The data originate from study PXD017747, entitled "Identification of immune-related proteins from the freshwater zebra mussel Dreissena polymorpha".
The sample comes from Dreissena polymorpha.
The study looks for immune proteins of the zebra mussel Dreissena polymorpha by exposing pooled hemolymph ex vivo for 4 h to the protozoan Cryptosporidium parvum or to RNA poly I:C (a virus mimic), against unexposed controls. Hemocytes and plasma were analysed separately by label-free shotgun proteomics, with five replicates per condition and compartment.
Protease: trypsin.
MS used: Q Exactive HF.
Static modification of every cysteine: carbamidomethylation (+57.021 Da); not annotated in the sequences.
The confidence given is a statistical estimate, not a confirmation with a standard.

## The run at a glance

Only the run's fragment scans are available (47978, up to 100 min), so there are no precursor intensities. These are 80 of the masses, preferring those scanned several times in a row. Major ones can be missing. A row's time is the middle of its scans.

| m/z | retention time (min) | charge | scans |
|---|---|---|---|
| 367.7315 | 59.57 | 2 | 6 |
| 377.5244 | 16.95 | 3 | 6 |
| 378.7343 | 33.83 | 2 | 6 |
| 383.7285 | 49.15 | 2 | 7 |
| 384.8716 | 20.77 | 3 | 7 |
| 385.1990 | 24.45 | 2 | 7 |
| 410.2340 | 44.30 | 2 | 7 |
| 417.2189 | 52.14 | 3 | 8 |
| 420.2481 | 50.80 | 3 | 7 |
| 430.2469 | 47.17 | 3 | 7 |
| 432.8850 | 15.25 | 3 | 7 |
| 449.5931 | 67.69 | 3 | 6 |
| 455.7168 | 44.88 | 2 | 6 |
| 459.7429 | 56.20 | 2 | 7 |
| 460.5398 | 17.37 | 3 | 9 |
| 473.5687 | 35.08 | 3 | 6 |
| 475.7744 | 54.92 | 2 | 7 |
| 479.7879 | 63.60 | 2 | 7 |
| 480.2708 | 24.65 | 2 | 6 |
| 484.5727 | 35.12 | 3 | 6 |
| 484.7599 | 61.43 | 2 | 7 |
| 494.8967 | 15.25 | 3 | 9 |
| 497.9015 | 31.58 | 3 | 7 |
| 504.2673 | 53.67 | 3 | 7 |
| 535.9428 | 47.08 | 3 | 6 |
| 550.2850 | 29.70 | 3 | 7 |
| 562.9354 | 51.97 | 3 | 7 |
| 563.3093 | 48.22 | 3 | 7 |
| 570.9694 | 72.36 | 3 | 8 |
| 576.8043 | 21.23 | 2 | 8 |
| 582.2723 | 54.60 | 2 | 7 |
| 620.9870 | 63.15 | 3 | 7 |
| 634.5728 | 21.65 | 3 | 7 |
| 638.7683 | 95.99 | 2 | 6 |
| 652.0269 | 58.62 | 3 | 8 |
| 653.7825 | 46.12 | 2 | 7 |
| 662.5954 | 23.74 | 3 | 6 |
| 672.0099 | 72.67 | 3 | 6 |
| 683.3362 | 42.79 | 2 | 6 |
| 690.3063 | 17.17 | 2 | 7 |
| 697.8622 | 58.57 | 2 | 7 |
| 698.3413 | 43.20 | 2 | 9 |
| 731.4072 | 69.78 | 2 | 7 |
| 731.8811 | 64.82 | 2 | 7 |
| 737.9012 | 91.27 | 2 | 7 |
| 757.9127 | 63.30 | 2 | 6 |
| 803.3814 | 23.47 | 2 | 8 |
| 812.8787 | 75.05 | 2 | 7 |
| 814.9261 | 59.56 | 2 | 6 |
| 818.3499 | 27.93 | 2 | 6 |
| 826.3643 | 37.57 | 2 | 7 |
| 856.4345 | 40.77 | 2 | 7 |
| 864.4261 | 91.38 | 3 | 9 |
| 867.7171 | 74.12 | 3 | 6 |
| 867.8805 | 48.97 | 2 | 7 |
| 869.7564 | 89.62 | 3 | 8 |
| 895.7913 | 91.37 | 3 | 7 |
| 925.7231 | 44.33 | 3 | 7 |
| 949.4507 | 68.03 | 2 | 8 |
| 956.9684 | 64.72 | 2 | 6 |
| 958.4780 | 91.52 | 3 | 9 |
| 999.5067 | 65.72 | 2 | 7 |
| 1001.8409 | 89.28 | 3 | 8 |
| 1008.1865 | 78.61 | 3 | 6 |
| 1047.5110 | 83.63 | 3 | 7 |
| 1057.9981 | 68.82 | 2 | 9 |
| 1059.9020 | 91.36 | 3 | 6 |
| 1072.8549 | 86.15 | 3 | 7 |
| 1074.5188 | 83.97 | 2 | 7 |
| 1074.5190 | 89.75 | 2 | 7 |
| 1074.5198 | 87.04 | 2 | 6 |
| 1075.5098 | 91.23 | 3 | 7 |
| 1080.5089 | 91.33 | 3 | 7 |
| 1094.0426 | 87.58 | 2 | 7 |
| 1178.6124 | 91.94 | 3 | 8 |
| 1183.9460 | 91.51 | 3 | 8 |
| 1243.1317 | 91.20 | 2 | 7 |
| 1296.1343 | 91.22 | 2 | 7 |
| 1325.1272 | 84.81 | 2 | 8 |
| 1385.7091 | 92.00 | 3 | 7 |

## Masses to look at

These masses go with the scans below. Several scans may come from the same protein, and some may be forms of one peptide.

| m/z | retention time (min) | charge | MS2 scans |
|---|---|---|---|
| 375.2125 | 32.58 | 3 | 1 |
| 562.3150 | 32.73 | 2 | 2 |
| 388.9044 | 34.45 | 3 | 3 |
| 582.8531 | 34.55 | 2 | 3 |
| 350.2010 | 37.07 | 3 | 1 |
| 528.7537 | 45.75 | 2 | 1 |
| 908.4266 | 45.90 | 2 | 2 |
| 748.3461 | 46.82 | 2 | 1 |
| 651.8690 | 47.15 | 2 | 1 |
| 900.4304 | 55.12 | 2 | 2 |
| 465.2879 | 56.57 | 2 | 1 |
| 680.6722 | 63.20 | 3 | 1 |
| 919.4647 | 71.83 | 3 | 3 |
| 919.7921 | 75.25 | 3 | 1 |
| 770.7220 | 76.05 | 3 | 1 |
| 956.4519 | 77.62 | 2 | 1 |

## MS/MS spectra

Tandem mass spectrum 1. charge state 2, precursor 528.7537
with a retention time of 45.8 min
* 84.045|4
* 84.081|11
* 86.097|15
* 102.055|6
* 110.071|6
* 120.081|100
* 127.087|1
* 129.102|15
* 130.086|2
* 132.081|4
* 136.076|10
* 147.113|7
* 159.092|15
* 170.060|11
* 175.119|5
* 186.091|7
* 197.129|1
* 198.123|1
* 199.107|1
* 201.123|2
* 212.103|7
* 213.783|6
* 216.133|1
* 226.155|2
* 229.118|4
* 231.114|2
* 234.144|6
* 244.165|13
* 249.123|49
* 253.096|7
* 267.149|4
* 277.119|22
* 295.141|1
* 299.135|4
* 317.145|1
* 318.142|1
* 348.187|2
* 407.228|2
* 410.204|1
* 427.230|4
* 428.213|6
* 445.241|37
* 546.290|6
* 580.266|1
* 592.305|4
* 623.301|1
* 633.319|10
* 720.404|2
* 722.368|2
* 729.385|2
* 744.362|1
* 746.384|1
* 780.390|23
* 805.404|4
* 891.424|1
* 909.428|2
Call: FEFSTPNSK
Confidence: 0.99
Source protein: Vitellogenin domain-containing protein (DPMN_085284, A0A9D3YGL5)
Fragment assignments: 84.045 [Imm-E-18] | 84.081 [Imm-K-17] | 102.055 [Imm-E] | 120.081 [Imm-F] | 129.102 [y1-18] | 130.086 [y1-17] | 147.113 [y1] | 199.107 [int(TP)] | 212.103 [int(PN)] | 216.133 [y2-18] | 234.144 [y2] | 249.123 [a2] | 277.119 [b2] | 299.135 [int(PNS)] | 348.187 [y3] | 427.230 [y4-18] | 428.213 [y4-17] | 445.241 [y4] | 546.290 [y5] | 633.319 [y6] | 780.390 [y7] | 891.424 [y8-18] | 909.428 [y8]

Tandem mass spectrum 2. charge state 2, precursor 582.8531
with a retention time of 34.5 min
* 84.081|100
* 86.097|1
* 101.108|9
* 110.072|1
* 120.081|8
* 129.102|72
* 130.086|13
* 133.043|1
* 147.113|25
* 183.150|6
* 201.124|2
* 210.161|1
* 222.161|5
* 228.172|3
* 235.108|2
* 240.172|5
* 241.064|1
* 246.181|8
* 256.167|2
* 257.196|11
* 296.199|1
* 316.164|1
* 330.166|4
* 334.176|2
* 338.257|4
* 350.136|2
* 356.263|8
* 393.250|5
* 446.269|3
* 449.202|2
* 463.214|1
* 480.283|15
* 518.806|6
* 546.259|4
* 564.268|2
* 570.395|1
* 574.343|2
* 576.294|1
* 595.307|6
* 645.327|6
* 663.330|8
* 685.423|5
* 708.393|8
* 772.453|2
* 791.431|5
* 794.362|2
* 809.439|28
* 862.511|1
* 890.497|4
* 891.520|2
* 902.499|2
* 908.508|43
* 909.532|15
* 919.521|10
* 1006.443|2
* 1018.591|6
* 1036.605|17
Call: KKVTLDSFVK
Confidence: 0.99
Source protein: Uncharacterized protein (DPMN_108189, A0A9D4QKP6)
Fragment assignments: 84.081 [Imm-K-17] | 86.097 [Imm-L/I] | 101.108 [a1] | 120.081 [Imm-F] | 129.102 [y1-18] | 130.086 [y1-17] | 147.113 [y1] | 201.124 [int(VT)] | 228.172 [y2-18] | 235.108 [int(SF)] | 240.172 [b2-17] | 246.181 [y2] | 257.196 [b2] | 316.164 [int(SFV-18)] | 330.166 [int(TLD)] | 334.176 [int(SFV)] | 338.257 [b3-18] | 350.136 [int(DSF)] | 356.263 [b3] | 393.250 [y3] | 449.202 [int(DSFV)] | 480.283 [y4] | 518.806 [y9^2+] | 570.395 [b5] | 574.343 [prec-17^2+] | 595.307 [y5] | 685.423 [b6] | 708.393 [y6] | 772.453 [b7] | 791.431 [y7-18] | 809.439 [y7] | 890.497 [y8-18] | 902.499 [b8-17] | 908.508 [y8] | 919.521 [b8] | 1018.591 [b9] | 1036.605 [y9]

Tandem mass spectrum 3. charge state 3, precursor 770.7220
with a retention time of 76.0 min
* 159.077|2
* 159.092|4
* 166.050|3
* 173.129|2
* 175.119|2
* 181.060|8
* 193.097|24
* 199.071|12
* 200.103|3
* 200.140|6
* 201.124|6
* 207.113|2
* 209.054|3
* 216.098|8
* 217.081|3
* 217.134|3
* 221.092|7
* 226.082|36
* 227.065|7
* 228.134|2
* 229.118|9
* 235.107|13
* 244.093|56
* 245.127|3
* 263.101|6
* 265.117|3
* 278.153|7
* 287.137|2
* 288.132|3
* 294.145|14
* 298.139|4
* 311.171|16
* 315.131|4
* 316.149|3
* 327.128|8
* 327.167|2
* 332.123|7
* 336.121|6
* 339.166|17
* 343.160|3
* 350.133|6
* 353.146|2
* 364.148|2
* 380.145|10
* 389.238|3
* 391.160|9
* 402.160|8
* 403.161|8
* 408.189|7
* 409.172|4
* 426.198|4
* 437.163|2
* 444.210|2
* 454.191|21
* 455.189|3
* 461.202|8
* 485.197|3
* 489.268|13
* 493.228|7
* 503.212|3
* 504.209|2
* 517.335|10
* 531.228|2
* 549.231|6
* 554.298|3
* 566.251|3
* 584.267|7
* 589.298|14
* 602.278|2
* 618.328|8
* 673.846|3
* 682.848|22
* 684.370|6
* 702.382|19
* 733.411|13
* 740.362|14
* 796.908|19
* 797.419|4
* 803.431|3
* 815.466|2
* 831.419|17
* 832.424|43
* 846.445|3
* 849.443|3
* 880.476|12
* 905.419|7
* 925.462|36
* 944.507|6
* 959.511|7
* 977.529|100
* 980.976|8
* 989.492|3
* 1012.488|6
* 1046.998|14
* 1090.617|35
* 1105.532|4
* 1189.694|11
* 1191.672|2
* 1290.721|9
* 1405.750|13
Call: ENIDFSAQDTVLPFSEKLEK
Confidence: 0.99
Source protein: Uncharacterized protein (DPMN_108189, A0A9D4QKP6)
Fragment assignments: 216.098 [a2] | 226.082 [b2-18] | 227.065 [b2-17] | 244.093 [b2] | 298.139 [int(DTV-18)] | 315.131 [int(AQD)] | 316.149 [int(DTV)] | 332.123 [int(DFS-18)] | 339.166 [b3-18] | 343.160 [int(NID)] | 350.133 [int(DFS)] | 364.148 [int(FSE)] | 389.238 [y3] | 402.160 [int(SAQD)] | 444.210 [int(QDTV)] | 454.191 [b4-18] | 461.202 [int(PFSE)] | 489.268 [y8^2+] | 517.335 [y4] | 589.298 [int(PFSEK)] | 702.382 [int(PFSEKL)] | 733.411 [y6] | 846.445 [y15^2+] | 880.476 [y7] | 959.511 [y8-18] | 977.529 [y8] | 1090.617 [y9] | 1189.694 [y10] | 1290.721 [y11] | 1405.750 [y12]

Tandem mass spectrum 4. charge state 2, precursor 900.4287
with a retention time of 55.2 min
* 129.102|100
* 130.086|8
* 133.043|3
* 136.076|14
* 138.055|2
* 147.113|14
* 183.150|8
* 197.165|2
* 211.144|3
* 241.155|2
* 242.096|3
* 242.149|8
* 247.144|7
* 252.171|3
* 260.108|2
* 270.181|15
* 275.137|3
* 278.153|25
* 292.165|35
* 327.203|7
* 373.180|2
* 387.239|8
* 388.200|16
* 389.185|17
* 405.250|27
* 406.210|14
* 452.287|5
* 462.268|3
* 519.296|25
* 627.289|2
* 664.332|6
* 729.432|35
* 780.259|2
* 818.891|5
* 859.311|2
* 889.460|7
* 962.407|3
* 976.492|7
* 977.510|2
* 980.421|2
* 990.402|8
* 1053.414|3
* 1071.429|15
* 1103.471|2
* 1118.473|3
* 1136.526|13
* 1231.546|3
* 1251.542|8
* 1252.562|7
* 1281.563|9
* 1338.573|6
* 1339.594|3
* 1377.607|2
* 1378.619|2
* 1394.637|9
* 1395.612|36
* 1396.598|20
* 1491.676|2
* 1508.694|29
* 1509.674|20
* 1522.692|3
Call: YKLGSDCSCPILQMK
Confidence: 0.99
Source protein: Uncharacterized protein (DPMN_108189, A0A9D4QKP6)
Fragment assignments: 129.102 [y1-18] | 130.086 [y1-17] | 133.043 [Imm-C(cam)] | 136.076 [Imm-Y] | 147.113 [y1] | 183.150 [int(PI-28)] | 211.144 [int(PI)] | 242.149 [int(LQ)] | 260.108 [int(QM)] | 275.137 [b2-17] | 278.153 [y2] | 292.165 [b2] | 387.239 [b3-18] | 388.200 [y3-18] | 389.185 [y3-17] | 405.250 [b3] | 406.210 [y3] | 452.287 [int(PILQ)] | 462.268 [b4] | 519.296 [y4] | 664.332 [b6] | 729.432 [y6] | 818.891 [y14^2+] | 889.460 [y7] | 976.492 [y8] | 1053.414 [b9-18] | 1071.429 [b9] | 1136.526 [y9] | 1251.542 [y10] | 1281.563 [b11] | 1338.573 [y11] | 1377.607 [b12-17] | 1378.619 [b12-17 isotope] | 1394.637 [b12] | 1395.612 [y12] | 1491.676 [y13-17] | 1508.694 [y13] | 1522.692 [b13]

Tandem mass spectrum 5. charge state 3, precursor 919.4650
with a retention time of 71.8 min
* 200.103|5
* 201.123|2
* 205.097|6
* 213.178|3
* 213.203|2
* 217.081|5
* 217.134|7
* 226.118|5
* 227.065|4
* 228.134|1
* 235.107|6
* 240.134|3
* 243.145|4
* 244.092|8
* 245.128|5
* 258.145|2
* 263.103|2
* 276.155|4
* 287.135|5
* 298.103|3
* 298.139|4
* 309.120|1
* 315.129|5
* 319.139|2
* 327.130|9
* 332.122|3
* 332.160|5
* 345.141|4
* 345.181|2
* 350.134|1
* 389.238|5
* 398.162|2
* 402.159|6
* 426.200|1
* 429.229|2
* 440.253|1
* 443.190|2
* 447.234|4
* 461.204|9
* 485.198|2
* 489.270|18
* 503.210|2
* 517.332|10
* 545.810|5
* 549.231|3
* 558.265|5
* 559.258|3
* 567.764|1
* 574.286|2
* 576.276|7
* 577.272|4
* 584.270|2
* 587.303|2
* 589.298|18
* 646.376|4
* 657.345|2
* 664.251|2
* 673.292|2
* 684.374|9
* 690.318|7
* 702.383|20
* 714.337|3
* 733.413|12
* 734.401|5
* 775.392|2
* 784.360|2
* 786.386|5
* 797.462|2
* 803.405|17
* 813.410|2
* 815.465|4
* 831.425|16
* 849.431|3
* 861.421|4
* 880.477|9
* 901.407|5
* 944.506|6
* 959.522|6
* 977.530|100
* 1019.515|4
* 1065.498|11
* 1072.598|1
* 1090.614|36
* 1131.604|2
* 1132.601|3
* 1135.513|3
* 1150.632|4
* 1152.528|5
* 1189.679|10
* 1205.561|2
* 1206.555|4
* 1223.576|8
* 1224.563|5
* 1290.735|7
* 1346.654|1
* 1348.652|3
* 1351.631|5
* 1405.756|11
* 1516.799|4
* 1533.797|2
Compared with scan 3, the neutral mass is about 446.23 Da heavier. The peaks in common include that scan's y6, y7, y8, y8^2+, y9, y10, y11 and y12. Moved by the same mass: scan 3's b2 to 690.318 (b6 here).
Call: GFNKENIDFSAQDTVLPFSEKLEK
Confidence: 0.99
Source protein: Uncharacterized protein (DPMN_108189, A0A9D4QKP6)
Fragment assignments: 200.103 [int(AQ)] | 201.123 [int(TV)] | 205.097 [b2] | 217.081 [int(DT)] | 217.134 [int(PF-28)] | 228.134 [int(NI)] | 235.107 [int(FS)] | 243.145 [int(NK)] | 244.092 [int(EN)] | 245.128 [int(PF)] | 258.145 [y2-18] | 263.103 [int(DF)] | 276.155 [y2] | 287.135 [int(SAQ)] | 315.129 [int(AQD)] | 319.139 [b3] | 327.130 [int(QDT-18)] | 332.122 [int(DFS-18)] | 332.160 [int(PFS)] | 345.141 [int(QDT)] | 350.134 [int(DFS)] | 389.238 [y3] | 402.159 [int(SAQD)] | 447.234 [b4] | 461.204 [int(PFSE)] | 489.270 [y8^2+] | 517.332 [y4] | 545.810 [y9^2+] | 558.265 [b5-18] | 567.764 [b10-18^2+] | 576.276 [b5] | 589.298 [int(PFSEK)] | 646.376 [y5] | 673.292 [b6-17] | 690.318 [b6] | 702.383 [int(PFSEKL)] | 733.413 [y6] | 784.360 [b14^2+] | 786.386 [b7-17] | 803.405 [b7] | 880.477 [y7] | 901.407 [b8-17] | 959.522 [y8-18] | 977.530 [y8] | 1065.498 [b9] | 1072.598 [y9-18] | 1090.614 [y9] | 1135.513 [b10-17] | 1152.528 [b10] | 1189.679 [y10] | 1205.561 [b11-18] | 1223.576 [b11] | 1290.735 [y11] | 1351.631 [b12] | 1405.756 [y12] | 1516.799 [y13-17]

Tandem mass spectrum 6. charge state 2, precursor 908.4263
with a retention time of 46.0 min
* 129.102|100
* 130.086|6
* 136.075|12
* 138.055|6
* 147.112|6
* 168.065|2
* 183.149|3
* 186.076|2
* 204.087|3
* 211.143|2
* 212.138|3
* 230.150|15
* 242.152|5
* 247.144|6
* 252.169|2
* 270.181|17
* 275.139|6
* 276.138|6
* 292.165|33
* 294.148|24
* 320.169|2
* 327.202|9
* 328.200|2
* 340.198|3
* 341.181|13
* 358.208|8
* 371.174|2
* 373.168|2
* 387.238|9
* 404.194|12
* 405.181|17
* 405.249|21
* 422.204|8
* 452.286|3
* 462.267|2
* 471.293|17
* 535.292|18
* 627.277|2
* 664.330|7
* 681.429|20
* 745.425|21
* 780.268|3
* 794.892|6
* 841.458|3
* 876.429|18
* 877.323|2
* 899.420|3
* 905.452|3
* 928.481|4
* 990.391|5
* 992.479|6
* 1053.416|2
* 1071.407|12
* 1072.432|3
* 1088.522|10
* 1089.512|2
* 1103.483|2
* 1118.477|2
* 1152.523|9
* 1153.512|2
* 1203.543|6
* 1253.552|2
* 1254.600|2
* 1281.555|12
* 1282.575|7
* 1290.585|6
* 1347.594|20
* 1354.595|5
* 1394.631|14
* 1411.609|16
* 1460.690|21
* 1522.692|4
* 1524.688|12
Relative to scan 4, this peptide measures about 16.00 Da heavier. Recurring here: that scan's b3, b4, b6, b9, b11, b12, b13 and y1. Moved by the same mass: scan 4's y2 to 294.148, y3 to 422.204, y4 to 535.292, y6 to 745.425, y7 to 905.452.
Call: YKLGSDCSCPILQM[Oxidation]K
Confidence: 0.99
Source protein: Uncharacterized protein (DPMN_108189, A0A9D4QKP6)
Fragment assignments: 129.102 [y1-18] | 130.086 [y1-17] | 136.075 [Imm-Y] | 147.112 [y1] | 183.149 [int(PI-28)] | 211.143 [int(PI)] | 230.150 [y2-64] | 275.139 [b2-17] | 276.138 [y2-18] | 292.165 [b2] | 294.148 [y2] | 358.208 [y3-64] | 371.174 [int(CPI)] | 373.168 [int(LGSD)] | 387.238 [b3-18] | 404.194 [y3-18] | 405.181 [y3-17] | 405.249 [b3] | 422.204 [y3] | 452.286 [int(PILQ)] | 462.267 [b4] | 471.293 [y4-64] | 535.292 [y4] | 664.330 [b6] | 681.429 [y6-64] | 745.425 [y6] | 841.458 [y7-64] | 876.429 [prec-64^2+] | 899.420 [prec-18^2+] | 905.452 [y7] | 992.479 [y8] | 1053.416 [b9-18] | 1071.407 [b9] | 1088.522 [y9-64] | 1152.523 [y9] | 1203.543 [y10-64] | 1281.555 [b11] | 1290.585 [y11-64] | 1347.594 [y12-64] | 1354.595 [y11] | 1394.631 [b12] | 1411.609 [y12] | 1460.690 [y13-64] | 1522.692 [b13] | 1524.688 [y13]

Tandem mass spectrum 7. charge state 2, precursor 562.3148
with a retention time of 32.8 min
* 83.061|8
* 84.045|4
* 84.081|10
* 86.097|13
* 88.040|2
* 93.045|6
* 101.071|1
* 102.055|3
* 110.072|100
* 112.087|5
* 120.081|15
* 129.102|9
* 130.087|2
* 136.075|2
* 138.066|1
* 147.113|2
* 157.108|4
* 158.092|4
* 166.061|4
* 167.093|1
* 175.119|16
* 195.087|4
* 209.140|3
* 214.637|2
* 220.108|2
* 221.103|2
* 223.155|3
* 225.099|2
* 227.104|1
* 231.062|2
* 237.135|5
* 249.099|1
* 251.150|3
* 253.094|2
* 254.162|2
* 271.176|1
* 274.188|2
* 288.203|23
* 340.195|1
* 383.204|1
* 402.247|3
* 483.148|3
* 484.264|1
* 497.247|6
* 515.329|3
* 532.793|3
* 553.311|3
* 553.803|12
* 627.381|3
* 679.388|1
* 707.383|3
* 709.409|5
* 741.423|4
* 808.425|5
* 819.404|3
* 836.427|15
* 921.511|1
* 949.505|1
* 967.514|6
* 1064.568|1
Call: RPENPIEIR
Confidence: 0.99
Source protein: Vitellogenin domain-containing protein (DPMN_085284, A0A9D3YGL5)
Fragment assignments: 84.045 [Imm-E-18] | 86.097 [Imm-L/I] | 102.055 [Imm-E] | 112.087 [Imm-R-17] | 157.108 [y1-18] | 158.092 [y1-17] | 175.119 [y1] | 237.135 [b2-17] | 254.162 [b2] | 271.176 [y2-17] | 288.203 [y2] | 383.204 [b3] | 484.264 [y8^2+] | 497.247 [b4] | 553.311 [prec-18^2+] | 553.803 [prec-17^2+] | 627.381 [y5] | 679.388 [a6] | 707.383 [b6] | 741.423 [y6] | 808.425 [a7] | 819.404 [b7-17] | 836.427 [b7] | 921.511 [a8] | 949.505 [b8] | 967.514 [y8]

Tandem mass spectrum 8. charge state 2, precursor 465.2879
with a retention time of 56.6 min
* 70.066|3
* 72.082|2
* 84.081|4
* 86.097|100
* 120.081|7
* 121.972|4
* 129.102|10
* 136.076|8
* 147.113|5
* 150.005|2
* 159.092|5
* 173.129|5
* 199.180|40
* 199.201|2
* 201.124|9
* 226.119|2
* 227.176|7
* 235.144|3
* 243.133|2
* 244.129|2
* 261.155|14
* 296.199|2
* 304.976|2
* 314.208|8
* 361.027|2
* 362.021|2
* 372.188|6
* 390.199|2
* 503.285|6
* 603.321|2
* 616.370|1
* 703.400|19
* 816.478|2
Call: IISLLENK
Confidence: 0.99
Source protein: Vitellogenin domain-containing protein (DPMN_085284, A0A9D3YGL5)
Fragment assignments: 84.081 [Imm-K-17] | 86.097 [Imm-L/I] | 129.102 [y1-18] | 147.113 [y1] | 173.129 [int(IS-28)] | 199.180 [a2] | 201.124 [int(IS)] | 227.176 [b2] | 243.133 [int(LE)] | 244.129 [y2-17] | 261.155 [y2] | 296.199 [b3-18] | 314.208 [b3] | 372.188 [y3-18] | 390.199 [y3] | 503.285 [y4] | 616.370 [y5] | 703.400 [y6] | 816.478 [y7]

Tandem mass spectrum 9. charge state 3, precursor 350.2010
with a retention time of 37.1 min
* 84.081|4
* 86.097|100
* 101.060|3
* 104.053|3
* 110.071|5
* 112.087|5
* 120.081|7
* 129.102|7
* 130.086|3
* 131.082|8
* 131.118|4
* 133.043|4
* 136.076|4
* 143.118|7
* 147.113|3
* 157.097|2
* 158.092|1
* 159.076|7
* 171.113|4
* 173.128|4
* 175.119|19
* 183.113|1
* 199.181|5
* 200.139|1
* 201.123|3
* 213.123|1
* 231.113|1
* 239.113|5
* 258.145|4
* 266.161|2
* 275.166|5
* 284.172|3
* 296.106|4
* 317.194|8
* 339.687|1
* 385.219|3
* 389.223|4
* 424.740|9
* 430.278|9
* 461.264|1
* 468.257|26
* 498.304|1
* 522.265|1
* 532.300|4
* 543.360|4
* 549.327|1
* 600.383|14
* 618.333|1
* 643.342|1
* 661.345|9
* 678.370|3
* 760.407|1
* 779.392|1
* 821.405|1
Call: ISAVEAFRR
Confidence: 0.99
Source protein: Vitellogenin domain-containing protein (DPMN_085284, A0A9D3YGL5)
Fragment assignments: 86.097 [Imm-L/I] | 112.087 [Imm-R-17] | 120.081 [Imm-F] | 131.082 [int(SA-28)] | 143.118 [int(AV-28)] | 158.092 [y1-17] | 159.076 [int(SA)] | 171.113 [int(AV)] | 173.128 [a2] | 175.119 [y1] | 183.113 [b2-18] | 201.123 [b2] | 258.145 [int(SAV)] | 275.166 [y4^2+] | 339.687 [y5^2+] | 389.223 [y6^2+] | 424.740 [y7^2+] | 461.264 [y3-17] | 468.257 [y8^2+] | 532.300 [y4-17] | 549.327 [y4] | 661.345 [y5-17] | 678.370 [y5] | 760.407 [y6-17]

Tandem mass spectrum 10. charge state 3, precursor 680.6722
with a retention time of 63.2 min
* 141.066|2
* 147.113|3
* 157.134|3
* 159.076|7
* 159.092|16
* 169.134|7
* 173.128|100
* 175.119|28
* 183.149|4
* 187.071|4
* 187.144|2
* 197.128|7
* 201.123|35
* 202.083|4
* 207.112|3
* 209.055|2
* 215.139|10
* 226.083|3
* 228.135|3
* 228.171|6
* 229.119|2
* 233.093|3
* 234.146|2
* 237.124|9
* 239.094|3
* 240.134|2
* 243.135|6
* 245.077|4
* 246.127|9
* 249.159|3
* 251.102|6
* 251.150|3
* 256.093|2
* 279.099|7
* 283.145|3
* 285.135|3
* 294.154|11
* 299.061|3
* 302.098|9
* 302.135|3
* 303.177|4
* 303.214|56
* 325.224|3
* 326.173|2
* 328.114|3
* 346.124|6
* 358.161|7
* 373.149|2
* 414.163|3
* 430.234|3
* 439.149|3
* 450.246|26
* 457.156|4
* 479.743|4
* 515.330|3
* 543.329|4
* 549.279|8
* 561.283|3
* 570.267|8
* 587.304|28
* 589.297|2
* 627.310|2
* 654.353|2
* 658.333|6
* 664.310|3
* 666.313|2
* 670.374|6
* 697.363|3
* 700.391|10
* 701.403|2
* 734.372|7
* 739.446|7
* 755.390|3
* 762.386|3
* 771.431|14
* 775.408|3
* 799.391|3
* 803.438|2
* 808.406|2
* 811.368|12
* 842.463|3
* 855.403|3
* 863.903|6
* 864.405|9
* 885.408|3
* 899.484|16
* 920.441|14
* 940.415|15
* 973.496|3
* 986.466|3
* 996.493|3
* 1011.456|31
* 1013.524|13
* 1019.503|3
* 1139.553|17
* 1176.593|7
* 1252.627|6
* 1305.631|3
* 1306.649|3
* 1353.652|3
Call: SILEDETLKAEFDMDKR
Confidence: 0.99
Source protein: Vitellogenin domain-containing protein (DPMN_085284, A0A9D3YGL5)
Fragment assignments: 173.128 [a2] | 175.119 [y1] | 187.144 [int(TL-28)] | 197.128 [int(TL-18)] | 201.123 [b2] | 215.139 [int(TL)] | 243.135 [int(LE)] | 245.077 [int(ED)] | 303.214 [y2] | 328.114 [int(DET-18)] | 346.124 [int(DET)] | 358.161 [int(LED)] | 549.279 [y4] | 561.283 [y9-18^2+] | 664.310 [y5] | 799.391 [y13^2+] | 811.368 [y6] | 863.903 [y14^2+] | 864.405 [y14^2+ isotope] | 920.441 [y15^2+] | 940.415 [y7] | 1011.456 [y8] | 1139.553 [y9] | 1252.627 [y10]

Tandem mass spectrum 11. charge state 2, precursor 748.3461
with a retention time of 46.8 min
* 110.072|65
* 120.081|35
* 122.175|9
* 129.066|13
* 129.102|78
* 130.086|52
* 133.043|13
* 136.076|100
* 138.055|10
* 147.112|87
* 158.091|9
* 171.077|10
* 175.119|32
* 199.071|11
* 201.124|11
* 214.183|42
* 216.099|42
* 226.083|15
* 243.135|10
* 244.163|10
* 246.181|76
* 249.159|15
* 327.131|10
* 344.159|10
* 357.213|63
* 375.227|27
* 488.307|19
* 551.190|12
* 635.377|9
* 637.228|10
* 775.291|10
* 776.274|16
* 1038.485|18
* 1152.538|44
Call: TNQNCENFLEVK
Confidence: 0.85
Lower-ranked matches: TNQNCENFIEVK 0.15
Leucine and isoleucine cannot be told apart here.
Source protein: Vitellogenin domain-containing protein (DPMN_085284, A0A9D3YGL5)
Fragment assignments, assuming the first: 120.081 [Imm-F] | 129.102 [y1-18] | 130.086 [y1-17] | 133.043 [Imm-C(cam)] | 147.112 [y1] | 199.071 [b2-17] | 216.099 [b2] | 243.135 [int(LE)] | 246.181 [y2] | 327.131 [b3-17] | 344.159 [b3] | 357.213 [y3-18] | 375.227 [y3] | 488.307 [y4] | 551.190 [int(CENF)] | 635.377 [y5] | 1038.485 [y8] | 1152.538 [y9]

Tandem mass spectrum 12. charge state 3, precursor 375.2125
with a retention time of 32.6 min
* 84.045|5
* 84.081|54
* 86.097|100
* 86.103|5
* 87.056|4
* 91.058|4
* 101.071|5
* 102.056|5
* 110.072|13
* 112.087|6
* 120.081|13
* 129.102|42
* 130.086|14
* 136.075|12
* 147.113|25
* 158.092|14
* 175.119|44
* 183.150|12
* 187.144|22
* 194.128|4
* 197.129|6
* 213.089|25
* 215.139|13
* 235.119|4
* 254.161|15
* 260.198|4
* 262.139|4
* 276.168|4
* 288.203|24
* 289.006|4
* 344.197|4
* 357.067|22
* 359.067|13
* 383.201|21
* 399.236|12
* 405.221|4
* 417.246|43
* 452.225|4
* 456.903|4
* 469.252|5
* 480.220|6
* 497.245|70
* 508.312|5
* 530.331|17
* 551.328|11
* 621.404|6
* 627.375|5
Same neutral mass as scan 7, at another charge and at about the same time. Shared peaks include that scan's b2, b3, b4, y1, y2 and y5.
Call: RPENPIEIR
Confidence: 0.99
Source protein: Vitellogenin domain-containing protein (DPMN_085284, A0A9D3YGL5)
Fragment assignments: 84.045 [Imm-E-18] | 86.097 [Imm-L/I] | 87.056 [Imm-N] | 102.056 [Imm-E] | 112.087 [Imm-R-17] | 158.092 [y1-17] | 175.119 [y1] | 254.161 [b2] | 288.203 [y2] | 383.201 [b3] | 399.236 [y3-18] | 417.246 [y3] | 469.252 [a4] | 480.220 [b4-17] | 497.245 [b4] | 530.331 [y4] | 627.375 [y5]

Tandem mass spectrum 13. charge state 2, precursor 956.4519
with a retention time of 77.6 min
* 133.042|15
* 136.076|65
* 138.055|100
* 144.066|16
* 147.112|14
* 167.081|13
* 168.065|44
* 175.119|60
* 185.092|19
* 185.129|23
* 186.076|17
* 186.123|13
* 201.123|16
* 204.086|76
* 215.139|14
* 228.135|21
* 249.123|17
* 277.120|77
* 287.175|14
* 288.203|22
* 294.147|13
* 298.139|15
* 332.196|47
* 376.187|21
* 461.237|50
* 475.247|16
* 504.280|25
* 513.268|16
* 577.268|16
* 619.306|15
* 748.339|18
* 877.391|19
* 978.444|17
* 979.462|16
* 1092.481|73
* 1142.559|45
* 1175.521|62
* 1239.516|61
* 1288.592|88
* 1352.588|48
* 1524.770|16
Call: ALFEVLM[Oxidation]NTEEDSEIR
Confidence: 0.99
Source protein: Vitellogenin domain-containing protein (DPMN_085284, A0A9D3YGL5)
Fragment assignments: 175.119 [y1] | 185.129 [b2] | 288.203 [y2] | 332.196 [b3] | 376.187 [int(FEV)] | 461.237 [b4] | 504.280 [y4] | 619.306 [y5] | 748.339 [y6] | 877.391 [y7] | 978.444 [y8] | 1092.481 [y9] | 1175.521 [y10-64] | 1239.516 [y10] | 1352.588 [y11]

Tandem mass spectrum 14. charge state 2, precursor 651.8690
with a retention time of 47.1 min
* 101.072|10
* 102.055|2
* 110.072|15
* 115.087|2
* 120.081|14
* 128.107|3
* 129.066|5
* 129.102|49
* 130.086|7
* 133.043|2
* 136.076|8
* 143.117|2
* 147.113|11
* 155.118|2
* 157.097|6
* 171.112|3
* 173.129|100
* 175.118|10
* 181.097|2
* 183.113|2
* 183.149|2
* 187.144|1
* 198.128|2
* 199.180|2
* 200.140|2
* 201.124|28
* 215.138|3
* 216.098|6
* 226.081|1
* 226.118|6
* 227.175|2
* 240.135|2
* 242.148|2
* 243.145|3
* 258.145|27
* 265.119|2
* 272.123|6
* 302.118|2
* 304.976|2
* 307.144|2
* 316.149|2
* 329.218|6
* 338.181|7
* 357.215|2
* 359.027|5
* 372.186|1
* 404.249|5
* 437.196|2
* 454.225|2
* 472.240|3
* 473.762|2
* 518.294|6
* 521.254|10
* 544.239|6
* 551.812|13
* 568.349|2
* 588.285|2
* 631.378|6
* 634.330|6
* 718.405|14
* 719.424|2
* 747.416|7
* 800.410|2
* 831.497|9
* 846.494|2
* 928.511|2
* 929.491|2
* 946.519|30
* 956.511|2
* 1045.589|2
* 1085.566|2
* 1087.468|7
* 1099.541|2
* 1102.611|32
Call: SIGVDLSLNKEK
Confidence: 0.99
Source protein: Vitellogenin domain-containing protein (DPMN_085284, A0A9D3YGL5)
Fragment assignments: 102.055 [Imm-E] | 129.102 [y1-18] | 130.086 [y1-17] | 143.117 [int(IG-28)] | 147.113 [y1] | 157.097 [int(GV)] | 171.112 [int(IG)] | 173.129 [a2] | 183.113 [b2-18] | 201.124 [b2] | 240.135 [b3-18] | 243.145 [int(NK)] | 258.145 [b3] | 272.123 [int(GVD)] | 316.149 [int(DLS)] | 329.218 [a4] | 357.215 [b4] | 372.186 [int(NKE)] | 404.249 [y3] | 454.225 [b5-18] | 472.240 [b5] | 473.762 [y8^2+] | 518.294 [y4] | 551.812 [y10^2+] | 631.378 [y5] | 718.405 [y6] | 831.497 [y7] | 928.511 [y8-18] | 929.491 [y8-17] | 946.519 [y8] | 1045.589 [y9] | 1102.611 [y10]

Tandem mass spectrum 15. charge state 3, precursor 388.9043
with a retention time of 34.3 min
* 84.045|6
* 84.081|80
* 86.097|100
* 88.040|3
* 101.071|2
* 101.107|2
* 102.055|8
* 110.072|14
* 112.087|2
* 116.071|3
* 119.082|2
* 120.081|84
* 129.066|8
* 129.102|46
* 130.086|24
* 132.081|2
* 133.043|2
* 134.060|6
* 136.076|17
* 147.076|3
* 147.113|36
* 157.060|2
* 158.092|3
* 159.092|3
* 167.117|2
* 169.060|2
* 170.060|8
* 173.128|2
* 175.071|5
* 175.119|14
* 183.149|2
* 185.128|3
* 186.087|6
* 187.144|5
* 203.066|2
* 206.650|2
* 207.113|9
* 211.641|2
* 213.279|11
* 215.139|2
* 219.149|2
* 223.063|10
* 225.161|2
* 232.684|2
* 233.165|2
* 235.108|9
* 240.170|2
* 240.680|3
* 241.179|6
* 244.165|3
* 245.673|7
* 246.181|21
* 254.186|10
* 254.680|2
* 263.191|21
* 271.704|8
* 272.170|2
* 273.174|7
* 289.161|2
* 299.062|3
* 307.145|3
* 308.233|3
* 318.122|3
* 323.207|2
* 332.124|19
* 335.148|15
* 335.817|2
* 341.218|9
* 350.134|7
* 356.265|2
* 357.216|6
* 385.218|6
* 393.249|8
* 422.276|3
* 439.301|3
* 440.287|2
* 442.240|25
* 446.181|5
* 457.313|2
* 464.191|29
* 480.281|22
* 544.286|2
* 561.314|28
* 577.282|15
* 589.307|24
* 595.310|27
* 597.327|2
The same neutral mass as scan 2, in a different charge state and at about the same time. Recurring here: scan 2's b3, y1, y2, y3, y4 and y5.
Call: KKVTLDSFVK
Confidence: 0.99
Source protein: Uncharacterized protein (DPMN_108189, A0A9D4QKP6)
Fragment assignments: 84.081 [Imm-K-17] | 86.097 [Imm-L/I] | 88.040 [Imm-D] | 101.107 [a1] | 120.081 [Imm-F] | 129.102 [b2^2+] | 130.086 [y1-17] | 147.113 [y1] | 175.071 [int(DS-28)] | 187.144 [int(TL-28)] | 203.066 [int(DS)] | 207.113 [int(SF-28)] | 215.139 [int(TL)] | 235.108 [int(SF)] | 240.170 [b2-17] | 246.181 [y2] | 332.124 [int(DSF-18)] | 350.134 [int(DSF)] | 356.265 [b3] | 393.249 [y3] | 439.301 [b4-18] | 440.287 [b4-17] | 457.313 [b4] | 480.281 [y4] | 595.310 [y5]

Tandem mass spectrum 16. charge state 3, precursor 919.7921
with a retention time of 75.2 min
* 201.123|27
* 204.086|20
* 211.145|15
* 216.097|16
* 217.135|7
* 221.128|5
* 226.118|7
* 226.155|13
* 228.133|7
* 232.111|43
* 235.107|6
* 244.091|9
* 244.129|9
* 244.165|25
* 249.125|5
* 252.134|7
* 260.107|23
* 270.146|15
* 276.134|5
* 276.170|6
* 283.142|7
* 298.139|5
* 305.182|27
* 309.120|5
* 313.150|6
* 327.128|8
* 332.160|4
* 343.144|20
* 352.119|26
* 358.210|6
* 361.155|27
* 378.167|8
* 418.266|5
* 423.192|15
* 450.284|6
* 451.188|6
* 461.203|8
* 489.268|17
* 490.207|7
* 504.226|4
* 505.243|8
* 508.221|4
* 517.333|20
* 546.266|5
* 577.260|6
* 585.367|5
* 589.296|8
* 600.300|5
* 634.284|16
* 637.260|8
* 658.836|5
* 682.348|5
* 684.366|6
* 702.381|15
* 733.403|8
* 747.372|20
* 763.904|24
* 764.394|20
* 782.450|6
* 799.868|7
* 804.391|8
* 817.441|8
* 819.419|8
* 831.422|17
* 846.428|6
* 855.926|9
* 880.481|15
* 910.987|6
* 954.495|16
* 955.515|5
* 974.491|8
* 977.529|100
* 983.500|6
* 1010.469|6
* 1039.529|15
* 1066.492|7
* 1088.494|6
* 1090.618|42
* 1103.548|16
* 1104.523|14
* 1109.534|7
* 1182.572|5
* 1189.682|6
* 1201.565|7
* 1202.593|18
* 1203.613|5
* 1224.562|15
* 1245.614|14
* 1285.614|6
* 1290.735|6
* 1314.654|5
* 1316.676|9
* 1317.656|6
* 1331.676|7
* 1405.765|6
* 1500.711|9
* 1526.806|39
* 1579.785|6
Compared with scan 5, this peptide measures about 0.98 Da heavier. Shared peaks include scan 5's y6, y7, y8, y8^2+, y9, y10, y11 and y12. Shifted by that mass: that scan's b5 to 577.260, b7 to 804.391, b9 to 1066.492, b11 to 1224.562.
Call: GFN[Deamidated]KENIDFSAQDTVLPFSEKLEK
Confidence: 0.75
Lower-ranked matches: GFNKEN[Deamidated]IDFSAQDTVLPFSEKLEK 0.20
Too few site-determining ions to place the modification firmly.
Source protein: Uncharacterized protein (DPMN_108189, A0A9D4QKP6)
Fragment assignments, assuming the first: 216.097 [b4-17^2+] | 332.160 [int(PFS)] | 461.203 [int(PFSE)] | 489.268 [y8^2+] | 517.333 [y4] | 577.260 [b5] | 589.296 [int(PFSEK)] | 702.381 [int(PFSEKL)] | 733.403 [y6] | 804.391 [b7] | 880.481 [y7] | 910.987 [y16-18^2+] | 977.529 [y8] | 1066.492 [b9] | 1090.618 [y9] | 1189.682 [y10] | 1224.562 [b11] | 1290.735 [y11] | 1405.765 [y12]

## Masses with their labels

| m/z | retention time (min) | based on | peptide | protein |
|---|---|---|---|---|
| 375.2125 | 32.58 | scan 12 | RPENPIEIR | Vitellogenin domain-containing protein (A0A9D3YGL5) |
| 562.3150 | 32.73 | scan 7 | RPENPIEIR | Vitellogenin domain-containing protein (A0A9D3YGL5) |
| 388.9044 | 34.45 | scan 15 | KKVTLDSFVK | Uncharacterized protein (A0A9D4QKP6) |
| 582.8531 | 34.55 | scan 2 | KKVTLDSFVK | Uncharacterized protein (A0A9D4QKP6) |
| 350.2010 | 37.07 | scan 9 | ISAVEAFRR | Vitellogenin domain-containing protein (A0A9D3YGL5) |
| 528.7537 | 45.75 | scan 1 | FEFSTPNSK | Vitellogenin domain-containing protein (A0A9D3YGL5) |
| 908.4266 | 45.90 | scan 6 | YKLGSDCSCPILQM[Oxidation]K | Uncharacterized protein (A0A9D4QKP6) |
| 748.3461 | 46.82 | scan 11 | TNQNCENFLEVK | Vitellogenin domain-containing protein (A0A9D3YGL5) |
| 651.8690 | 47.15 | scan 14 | SIGVDLSLNKEK | Vitellogenin domain-containing protein (A0A9D3YGL5) |
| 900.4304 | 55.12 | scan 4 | YKLGSDCSCPILQMK | Uncharacterized protein (A0A9D4QKP6) |
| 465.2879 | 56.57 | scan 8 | IISLLENK | Vitellogenin domain-containing protein (A0A9D3YGL5) |
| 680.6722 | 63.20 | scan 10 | SILEDETLKAEFDMDKR | Vitellogenin domain-containing protein (A0A9D3YGL5) |
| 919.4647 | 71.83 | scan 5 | GFNKENIDFSAQDTVLPFSEKLEK | Uncharacterized protein (A0A9D4QKP6) |
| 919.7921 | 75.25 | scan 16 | GFN[Deamidated]KENIDFSAQDTVLPFSEKLEK (site uncertain) | Uncharacterized protein (A0A9D4QKP6) |
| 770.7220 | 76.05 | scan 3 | ENIDFSAQDTVLPFSEKLEK | Uncharacterized protein (A0A9D4QKP6) |
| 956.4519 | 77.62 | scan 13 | ALFEVLM[Oxidation]NTEEDSEIR | Vitellogenin domain-containing protein (A0A9D3YGL5) |

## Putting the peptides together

- Scans 1, 7, 8, 9, 10, 11, 12, 13 and 14: 8 peptides of Vitellogenin domain-containing protein (DPMN_085284, A0A9D3YGL5). These scans cover residues 450-461, 463-470, 510-527, 536-551, 606-622, 1001-1009 and 1013-1024 of its 1638 residues.
- Scans 2, 3, 4, 5, 6, 15 and 16: 4 peptides of Uncharacterized protein (DPMN_108189, A0A9D4QKP6). These scans cover residues 911-935 and 946-969 of its 1010 residues.